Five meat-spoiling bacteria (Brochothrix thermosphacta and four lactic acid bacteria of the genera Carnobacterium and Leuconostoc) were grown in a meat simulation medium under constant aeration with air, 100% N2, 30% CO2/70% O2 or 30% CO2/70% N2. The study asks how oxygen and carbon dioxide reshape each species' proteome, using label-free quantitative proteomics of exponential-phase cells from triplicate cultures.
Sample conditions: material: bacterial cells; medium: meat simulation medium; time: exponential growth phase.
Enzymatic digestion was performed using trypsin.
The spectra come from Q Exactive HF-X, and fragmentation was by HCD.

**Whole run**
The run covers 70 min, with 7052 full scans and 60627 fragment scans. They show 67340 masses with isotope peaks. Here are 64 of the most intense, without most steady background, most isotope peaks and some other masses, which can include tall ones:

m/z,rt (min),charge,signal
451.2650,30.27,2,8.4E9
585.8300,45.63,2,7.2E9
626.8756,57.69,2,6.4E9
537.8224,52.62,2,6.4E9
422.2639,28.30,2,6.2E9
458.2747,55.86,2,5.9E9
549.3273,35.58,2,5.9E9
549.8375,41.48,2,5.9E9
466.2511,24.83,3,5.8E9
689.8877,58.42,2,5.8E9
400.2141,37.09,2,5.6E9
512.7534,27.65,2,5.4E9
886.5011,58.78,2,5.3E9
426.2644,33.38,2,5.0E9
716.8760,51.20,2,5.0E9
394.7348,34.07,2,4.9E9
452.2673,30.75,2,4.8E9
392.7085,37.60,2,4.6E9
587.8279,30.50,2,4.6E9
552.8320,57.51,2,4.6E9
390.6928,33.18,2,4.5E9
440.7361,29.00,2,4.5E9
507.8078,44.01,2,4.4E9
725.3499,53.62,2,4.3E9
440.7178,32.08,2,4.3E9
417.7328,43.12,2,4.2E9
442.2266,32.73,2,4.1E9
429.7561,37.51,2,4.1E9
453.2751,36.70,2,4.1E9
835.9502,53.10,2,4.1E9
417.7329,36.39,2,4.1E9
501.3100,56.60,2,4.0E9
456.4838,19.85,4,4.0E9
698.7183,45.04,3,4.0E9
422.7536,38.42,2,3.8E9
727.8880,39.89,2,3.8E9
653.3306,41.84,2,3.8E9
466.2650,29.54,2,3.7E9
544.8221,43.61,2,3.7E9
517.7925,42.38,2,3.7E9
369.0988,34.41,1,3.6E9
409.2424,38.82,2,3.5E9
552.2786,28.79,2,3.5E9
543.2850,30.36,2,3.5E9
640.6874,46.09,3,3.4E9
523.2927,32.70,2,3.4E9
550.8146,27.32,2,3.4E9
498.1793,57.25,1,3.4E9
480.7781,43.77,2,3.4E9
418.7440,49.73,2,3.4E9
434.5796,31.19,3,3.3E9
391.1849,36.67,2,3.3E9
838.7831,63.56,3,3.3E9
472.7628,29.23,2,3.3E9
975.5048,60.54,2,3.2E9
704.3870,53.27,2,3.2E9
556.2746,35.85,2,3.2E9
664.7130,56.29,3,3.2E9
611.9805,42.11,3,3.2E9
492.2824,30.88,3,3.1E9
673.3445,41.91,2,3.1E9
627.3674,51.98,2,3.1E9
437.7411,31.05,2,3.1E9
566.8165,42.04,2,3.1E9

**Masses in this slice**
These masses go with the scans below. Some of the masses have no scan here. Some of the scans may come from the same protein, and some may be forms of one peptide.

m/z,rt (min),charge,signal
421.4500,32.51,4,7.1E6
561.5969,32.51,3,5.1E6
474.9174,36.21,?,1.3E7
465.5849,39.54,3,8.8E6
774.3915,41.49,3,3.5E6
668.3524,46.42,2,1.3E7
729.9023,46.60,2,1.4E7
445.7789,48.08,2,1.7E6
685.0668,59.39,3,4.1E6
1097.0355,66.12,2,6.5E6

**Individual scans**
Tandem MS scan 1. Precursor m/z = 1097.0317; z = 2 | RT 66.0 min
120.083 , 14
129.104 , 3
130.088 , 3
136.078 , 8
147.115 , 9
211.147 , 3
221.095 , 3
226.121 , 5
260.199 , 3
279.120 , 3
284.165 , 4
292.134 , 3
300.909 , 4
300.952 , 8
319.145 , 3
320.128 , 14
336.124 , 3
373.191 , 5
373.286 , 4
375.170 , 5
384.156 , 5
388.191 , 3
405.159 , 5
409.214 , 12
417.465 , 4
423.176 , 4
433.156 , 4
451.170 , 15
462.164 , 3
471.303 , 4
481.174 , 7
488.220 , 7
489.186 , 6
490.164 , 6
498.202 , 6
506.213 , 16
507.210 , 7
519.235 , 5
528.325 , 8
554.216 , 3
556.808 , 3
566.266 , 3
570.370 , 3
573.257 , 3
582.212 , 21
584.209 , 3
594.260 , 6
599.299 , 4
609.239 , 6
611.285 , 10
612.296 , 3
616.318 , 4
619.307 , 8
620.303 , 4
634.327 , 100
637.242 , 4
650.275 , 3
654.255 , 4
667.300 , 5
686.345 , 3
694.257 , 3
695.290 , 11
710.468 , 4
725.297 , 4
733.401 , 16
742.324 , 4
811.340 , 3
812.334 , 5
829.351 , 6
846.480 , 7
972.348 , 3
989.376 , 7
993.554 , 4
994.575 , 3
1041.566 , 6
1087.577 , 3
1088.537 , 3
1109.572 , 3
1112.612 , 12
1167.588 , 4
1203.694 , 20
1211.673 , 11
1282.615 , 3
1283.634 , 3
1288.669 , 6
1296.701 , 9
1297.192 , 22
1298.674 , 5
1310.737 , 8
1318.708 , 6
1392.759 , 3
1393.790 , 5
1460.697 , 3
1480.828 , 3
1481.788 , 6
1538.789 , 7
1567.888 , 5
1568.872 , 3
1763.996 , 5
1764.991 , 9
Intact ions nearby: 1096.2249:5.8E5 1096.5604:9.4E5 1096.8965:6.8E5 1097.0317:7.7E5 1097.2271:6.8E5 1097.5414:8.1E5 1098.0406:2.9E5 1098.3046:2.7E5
First choice: no confident match

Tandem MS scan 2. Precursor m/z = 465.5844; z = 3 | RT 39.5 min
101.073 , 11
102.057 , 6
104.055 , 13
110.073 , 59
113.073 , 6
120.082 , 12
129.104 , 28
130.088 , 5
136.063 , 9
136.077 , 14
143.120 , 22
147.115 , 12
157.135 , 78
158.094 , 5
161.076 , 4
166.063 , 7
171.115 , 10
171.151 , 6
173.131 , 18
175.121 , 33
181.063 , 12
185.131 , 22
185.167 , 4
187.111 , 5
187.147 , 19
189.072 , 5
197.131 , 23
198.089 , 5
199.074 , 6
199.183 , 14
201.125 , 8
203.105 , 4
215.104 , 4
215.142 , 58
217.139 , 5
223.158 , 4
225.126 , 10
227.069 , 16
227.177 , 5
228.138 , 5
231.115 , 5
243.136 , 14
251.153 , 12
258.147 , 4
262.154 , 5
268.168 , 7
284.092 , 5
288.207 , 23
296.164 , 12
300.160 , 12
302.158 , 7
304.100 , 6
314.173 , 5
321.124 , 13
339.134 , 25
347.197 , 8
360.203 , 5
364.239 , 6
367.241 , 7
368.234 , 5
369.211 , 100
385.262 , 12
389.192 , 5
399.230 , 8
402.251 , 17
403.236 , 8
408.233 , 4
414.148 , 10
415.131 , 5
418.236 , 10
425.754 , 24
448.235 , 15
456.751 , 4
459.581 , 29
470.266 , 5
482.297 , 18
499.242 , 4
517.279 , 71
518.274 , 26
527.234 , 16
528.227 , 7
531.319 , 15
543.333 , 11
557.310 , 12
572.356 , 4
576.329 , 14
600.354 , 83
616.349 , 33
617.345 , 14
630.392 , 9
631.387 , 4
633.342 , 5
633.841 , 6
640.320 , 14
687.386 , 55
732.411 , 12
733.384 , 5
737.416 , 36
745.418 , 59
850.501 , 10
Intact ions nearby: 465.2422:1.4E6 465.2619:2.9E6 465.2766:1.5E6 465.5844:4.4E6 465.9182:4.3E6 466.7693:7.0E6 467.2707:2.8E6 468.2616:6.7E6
First choice: QDGMIIHGGTPLR
ID confidence: almost certain, 99%
Peaks accounted for: {"369.21": "y7(2+)", "600.35": "y6", "110.07": "Imm-H", "737.42": "y7", "175.12": "y1", "459.58": "parent-H2O(3+)", "425.75": "y8(2+)", "288.21": "y2", "482.30": "y9(2+)", "527.23": "b5-H2O", "227.07": "b2-NH3", "640.32": "b6-H2O", "576.33": "y11(2+)", "104.06": "Imm-M", "385.26": "y3", "101.07": "a1", "543.33": "y5", "414.15": "b4-H2O", "850.50": "y8", "302.16": "internal-GMI", "364.24": "internal-IIH", "633.84": "y12(2+)", "304.10": "internal-DGM", "284.09": "b3-NH3", "158.09": "y1-NH3", "360.20": "y7-H2O(2+)", "389.19": "b7-H2O(2+)", "415.13": "b4-NH3", "368.23": "y3-NH3"}
Looks chimeric with: AIDVIAAEK (2+), giving y1 147.12, b2 185.13, b3 300.16, y3 347.20, b4 399.23, y4 418.24, y5 531.32, y6 630.39, y7 745.42

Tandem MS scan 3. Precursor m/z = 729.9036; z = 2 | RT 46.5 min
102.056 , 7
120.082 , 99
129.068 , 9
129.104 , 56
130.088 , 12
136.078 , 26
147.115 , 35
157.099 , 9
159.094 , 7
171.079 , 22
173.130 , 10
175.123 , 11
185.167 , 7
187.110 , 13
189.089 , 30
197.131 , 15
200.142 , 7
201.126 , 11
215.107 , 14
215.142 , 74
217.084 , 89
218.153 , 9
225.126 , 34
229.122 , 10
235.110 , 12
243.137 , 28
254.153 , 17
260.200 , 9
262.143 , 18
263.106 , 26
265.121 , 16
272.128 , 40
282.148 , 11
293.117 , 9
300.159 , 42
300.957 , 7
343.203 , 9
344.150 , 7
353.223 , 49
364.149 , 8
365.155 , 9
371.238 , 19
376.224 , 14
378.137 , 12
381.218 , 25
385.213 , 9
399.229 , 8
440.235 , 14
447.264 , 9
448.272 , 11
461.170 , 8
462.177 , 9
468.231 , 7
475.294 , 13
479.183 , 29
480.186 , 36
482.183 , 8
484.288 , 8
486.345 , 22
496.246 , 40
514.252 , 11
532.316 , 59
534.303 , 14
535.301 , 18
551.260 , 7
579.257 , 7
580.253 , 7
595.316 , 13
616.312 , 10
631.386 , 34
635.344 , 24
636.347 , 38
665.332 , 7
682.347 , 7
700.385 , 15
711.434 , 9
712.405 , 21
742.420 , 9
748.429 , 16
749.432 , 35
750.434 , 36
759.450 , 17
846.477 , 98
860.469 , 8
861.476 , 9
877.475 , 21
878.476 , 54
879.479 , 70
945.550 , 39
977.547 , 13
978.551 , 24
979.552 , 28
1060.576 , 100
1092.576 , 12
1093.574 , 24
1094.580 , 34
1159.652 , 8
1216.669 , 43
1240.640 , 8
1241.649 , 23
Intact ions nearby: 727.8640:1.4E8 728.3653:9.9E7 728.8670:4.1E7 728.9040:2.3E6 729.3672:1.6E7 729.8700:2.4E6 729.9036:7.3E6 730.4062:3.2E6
First choice: ELGVDVSQVGSQIK
ID confidence: almost certain, 99%
Peaks accounted for: {"1060.58": "y10", "846.48": "y8", "215.14": "a2", "532.32": "y5", "129.10": "y1-H2O", "1216.67": "y12", "300.16": "b3", "272.13": "internal-GVD", "496.25": "b5-H2O", "945.55": "y9", "147.12": "y1", "631.39": "y6", "225.13": "b2-H2O", "243.14": "b2", "381.22": "b4-H2O", "371.24": "y3-NH3", "759.45": "y7", "475.29": "y4", "595.32": "b6-H2O", "130.09": "y1-NH3", "282.15": "b3-H2O", "385.21": "internal-LGVD", "260.20": "y2", "742.42": "y7-NH3", "399.23": "b4", "1159.65": "y11", "102.06": "a1", "682.35": "b7-H2O"}

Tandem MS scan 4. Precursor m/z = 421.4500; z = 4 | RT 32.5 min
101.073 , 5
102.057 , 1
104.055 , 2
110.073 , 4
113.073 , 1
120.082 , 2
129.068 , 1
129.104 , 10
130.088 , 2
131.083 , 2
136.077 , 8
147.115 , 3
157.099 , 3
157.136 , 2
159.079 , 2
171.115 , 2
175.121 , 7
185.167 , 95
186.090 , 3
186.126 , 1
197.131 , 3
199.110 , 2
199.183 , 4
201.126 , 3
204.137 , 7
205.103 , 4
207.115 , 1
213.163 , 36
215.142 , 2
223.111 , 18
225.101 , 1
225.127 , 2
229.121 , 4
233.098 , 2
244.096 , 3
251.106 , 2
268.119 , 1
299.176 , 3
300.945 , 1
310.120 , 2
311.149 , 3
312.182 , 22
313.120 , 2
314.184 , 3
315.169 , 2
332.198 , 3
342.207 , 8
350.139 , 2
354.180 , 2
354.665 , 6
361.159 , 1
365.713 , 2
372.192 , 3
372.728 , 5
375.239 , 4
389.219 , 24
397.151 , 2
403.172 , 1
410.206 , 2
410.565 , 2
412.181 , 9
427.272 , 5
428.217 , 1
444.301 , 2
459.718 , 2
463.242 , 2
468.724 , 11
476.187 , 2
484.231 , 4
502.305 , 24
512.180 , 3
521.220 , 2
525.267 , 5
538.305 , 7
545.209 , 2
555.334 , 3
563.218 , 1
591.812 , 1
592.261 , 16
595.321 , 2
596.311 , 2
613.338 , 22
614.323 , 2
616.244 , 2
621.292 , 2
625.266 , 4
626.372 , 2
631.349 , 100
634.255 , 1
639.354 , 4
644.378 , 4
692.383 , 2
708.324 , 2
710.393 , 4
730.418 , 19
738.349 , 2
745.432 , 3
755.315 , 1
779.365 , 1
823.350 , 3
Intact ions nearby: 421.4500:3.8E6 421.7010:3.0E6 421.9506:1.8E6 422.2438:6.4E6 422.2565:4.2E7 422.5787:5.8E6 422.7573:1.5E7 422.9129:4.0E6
First choice: TMQDSALLDSHGDHR
ID confidence: almost certain, 99%
Peaks accounted for: {"312.18": "y2", "468.72": "y8(2+)", "412.18": "y7(2+)", "175.12": "y1", "354.67": "y6(2+)", "525.27": "y9(2+)", "101.07": "Imm-Q", "484.23": "y4", "205.10": "a2", "110.07": "Imm-H", "311.15": "y5(2+)", "823.35": "y7", "708.32": "y6", "616.24": "b6-H2O", "459.72": "y8-H2O(2+)", "104.06": "Imm-M", "545.21": "b5-H2O", "233.10": "b2", "621.29": "y5", "476.19": "b4", "634.26": "b6", "563.22": "b5", "403.17": "y7-H2O(2+)", "361.16": "b3"}
Looks chimeric with: KGAGIQATYTVR (3+), giving b2 186.13, b4 314.18, y3 375.24, b5 427.27, y4 538.31, b6 555.33, b7 626.37, y5 639.35, y6 710.39

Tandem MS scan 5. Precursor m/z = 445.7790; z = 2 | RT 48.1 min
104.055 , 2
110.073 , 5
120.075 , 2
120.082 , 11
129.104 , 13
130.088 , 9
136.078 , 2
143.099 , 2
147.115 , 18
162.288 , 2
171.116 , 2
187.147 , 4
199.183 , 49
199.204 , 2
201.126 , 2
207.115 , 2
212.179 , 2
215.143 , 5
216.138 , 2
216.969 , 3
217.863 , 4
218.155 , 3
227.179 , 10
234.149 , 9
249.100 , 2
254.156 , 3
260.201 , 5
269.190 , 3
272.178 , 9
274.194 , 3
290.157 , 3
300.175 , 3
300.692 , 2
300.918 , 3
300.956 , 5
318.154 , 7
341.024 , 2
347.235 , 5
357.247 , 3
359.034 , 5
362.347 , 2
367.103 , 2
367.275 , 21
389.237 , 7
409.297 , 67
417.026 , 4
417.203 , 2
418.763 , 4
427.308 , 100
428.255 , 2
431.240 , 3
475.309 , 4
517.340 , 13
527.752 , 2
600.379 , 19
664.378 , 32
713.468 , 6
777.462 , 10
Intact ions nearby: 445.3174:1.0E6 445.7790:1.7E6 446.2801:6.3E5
First choice: LLM(ox)GLLSK
ID confidence: almost certain, 99%
Peaks accounted for: {"199.18": "a2", "664.38": "y6", "600.38": "y6-CH4SO", "147.12": "y1", "517.34": "y5", "129.10": "y1-H2O", "227.18": "b2", "777.46": "y7", "234.15": "y2", "130.09": "y1-NH3", "389.24": "y7(2+)", "318.15": "internal-LM(ox)G", "713.47": "y7-CH4SO", "347.24": "y3", "431.24": "b4", "216.14": "y2-H2O", "104.06": "Imm-M"}

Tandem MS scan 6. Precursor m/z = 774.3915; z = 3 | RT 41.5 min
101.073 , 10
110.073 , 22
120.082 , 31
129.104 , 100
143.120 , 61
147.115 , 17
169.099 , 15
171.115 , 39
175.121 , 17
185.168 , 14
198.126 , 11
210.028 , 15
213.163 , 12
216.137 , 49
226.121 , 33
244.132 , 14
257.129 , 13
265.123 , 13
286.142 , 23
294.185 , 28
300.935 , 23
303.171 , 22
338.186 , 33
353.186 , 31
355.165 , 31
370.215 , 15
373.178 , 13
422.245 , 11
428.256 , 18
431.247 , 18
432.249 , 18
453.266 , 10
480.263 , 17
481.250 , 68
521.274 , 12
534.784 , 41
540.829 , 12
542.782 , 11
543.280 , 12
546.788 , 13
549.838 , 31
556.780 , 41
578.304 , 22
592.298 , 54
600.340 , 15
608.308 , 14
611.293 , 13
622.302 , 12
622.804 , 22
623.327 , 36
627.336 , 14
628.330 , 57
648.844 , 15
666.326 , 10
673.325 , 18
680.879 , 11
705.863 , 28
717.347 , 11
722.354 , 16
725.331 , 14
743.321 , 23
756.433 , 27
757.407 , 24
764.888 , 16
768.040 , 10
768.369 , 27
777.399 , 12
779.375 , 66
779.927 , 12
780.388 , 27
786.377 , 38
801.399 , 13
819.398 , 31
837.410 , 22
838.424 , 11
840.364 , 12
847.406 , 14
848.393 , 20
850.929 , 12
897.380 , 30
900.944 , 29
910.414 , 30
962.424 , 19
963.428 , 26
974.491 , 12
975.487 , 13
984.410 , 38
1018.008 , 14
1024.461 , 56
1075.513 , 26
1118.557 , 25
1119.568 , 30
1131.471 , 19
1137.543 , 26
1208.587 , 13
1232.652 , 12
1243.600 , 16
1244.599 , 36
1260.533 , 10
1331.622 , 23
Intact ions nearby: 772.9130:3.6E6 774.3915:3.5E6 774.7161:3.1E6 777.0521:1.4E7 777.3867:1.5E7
First choice: GLDSFTKPEHALNMGNSGTSTR at M+1
ID confidence: highly likely, 90%
Peaks accounted for: {"779.38": "y8", "143.12": "a2", "1024.46": "y10", "592.30": "b11(2+)", "556.78": "b10(2+)", "171.12": "b2", "786.38": "y15(2+)", "120.08": "Imm-F", "355.17": "b4-H2O", "910.41": "y9", "900.94": "y17(2+)", "705.86": "b13(2+)", "768.37": "parent-NH3(3+)", "1137.54": "y11", "1075.51": "y20(2+)", "286.14": "b3", "110.07": "Imm-H", "673.33": "y13(2+)", "175.12": "y1", "722.35": "y7", "648.84": "b12(2+)", "608.31": "y6", "1018.01": "y19(2+)", "373.18": "b4", "975.49": "b9", "1208.59": "y12", "974.49": "y18(2+)", "521.27": "y5", "717.35": "y20(3+)", "768.04": "parent-H2O(3+)"}

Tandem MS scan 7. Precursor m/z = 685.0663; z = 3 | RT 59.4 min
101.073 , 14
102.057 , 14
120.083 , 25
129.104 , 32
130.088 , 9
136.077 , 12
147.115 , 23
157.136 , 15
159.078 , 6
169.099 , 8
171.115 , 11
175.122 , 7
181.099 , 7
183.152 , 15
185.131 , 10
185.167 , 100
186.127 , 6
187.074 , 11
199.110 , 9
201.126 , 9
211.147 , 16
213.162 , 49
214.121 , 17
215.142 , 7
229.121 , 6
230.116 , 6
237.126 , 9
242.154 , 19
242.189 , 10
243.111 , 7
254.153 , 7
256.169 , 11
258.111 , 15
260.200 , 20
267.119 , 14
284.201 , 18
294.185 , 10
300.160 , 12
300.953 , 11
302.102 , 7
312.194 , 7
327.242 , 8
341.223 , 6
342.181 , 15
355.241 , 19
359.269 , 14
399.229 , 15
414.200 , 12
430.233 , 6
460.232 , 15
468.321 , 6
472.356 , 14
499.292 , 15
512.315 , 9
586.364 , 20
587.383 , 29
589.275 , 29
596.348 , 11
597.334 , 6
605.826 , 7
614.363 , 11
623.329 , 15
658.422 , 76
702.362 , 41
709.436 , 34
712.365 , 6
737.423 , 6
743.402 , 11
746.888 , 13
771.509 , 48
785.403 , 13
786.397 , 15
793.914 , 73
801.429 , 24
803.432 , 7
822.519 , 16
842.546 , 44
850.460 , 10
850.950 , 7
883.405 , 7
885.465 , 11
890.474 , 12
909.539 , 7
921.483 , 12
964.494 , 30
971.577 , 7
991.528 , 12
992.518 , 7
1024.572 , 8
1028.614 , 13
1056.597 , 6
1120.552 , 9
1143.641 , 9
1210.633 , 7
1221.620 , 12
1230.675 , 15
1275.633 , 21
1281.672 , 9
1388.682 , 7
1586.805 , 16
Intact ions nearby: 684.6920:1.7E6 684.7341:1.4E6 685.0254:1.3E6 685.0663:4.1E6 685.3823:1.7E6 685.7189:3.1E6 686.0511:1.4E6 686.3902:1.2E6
First choice: IKQEPILSDGEALADIVIK at M+1
ID confidence: almost certain, 99%
Peaks accounted for: {"658.42": "y6", "771.51": "y7", "842.55": "y8", "709.44": "b6", "129.10": "y1-H2O", "587.38": "y5", "147.12": "y1", "260.20": "y2", "822.52": "b7", "399.23": "internal-ADIV", "499.29": "b4", "1230.68": "y12", "258.11": "internal-GEA", "359.27": "y3", "472.36": "y4", "101.07": "Imm-Q", "102.06": "Imm-E", "1028.61": "y10", "300.16": "internal-LAD", "256.17": "internal-ALA", "596.35": "b5", "242.19": "b2", "1143.64": "y11", "130.09": "y1-NH3", "1281.67": "b12", "1024.57": "b9", "302.10": "internal-DGE", "971.58": "y9", "605.83": "b11(2+)", "1210.63": "b11"}

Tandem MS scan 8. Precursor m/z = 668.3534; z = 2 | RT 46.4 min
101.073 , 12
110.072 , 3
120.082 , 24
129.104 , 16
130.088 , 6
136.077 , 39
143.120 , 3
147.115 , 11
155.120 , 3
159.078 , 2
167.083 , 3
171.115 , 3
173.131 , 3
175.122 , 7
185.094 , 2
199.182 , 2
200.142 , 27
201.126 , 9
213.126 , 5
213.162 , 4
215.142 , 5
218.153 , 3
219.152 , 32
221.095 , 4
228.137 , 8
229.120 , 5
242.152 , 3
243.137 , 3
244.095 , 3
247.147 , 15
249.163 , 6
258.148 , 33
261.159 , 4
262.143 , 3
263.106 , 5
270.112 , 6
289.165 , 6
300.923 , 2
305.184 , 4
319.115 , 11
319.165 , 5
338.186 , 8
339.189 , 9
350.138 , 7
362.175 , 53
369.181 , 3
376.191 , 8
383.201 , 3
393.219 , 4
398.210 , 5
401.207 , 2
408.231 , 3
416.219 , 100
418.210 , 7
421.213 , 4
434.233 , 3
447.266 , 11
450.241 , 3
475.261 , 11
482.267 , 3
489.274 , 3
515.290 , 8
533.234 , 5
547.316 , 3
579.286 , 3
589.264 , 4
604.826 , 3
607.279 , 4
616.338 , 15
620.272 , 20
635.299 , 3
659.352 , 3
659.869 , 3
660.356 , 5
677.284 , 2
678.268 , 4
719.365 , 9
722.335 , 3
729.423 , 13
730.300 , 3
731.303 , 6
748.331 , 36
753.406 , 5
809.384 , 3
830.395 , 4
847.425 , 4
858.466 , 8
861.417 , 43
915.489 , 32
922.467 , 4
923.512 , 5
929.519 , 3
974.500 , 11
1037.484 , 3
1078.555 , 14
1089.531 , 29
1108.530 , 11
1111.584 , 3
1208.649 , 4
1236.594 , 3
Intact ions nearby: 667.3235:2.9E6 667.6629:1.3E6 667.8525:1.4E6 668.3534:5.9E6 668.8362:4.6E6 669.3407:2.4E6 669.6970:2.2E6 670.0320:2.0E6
First choice: unassigned

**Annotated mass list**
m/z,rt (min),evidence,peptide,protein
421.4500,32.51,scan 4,TMQDSALLDSHGDHR,aroA
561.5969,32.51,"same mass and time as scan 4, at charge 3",TMQDSALLDSHGDHR,aroA
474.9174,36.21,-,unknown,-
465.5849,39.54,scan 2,QDGMIIHGGTPLR,aroA
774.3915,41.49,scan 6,GLDSFTKPEHALNMGNSGTSTR at M+1,aroA
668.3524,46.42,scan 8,unknown,-
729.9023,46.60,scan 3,ELGVDVSQVGSQIK,aroA
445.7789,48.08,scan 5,LLM(ox)GLLSK,aroA
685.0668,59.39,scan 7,IKQEPILSDGEALADIVIK at M+1,aroA
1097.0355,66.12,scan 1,unknown,-

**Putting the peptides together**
- Scans 2, 3, 4, 5, 6 and 7: 6 peptides of 3-phosphoshikimate 1-carboxyvinyltransferase (aroA, A0AB35G0P4). These scans cover residues 59-72, 77-106, 277-295 and 364-391 of its 434 residues.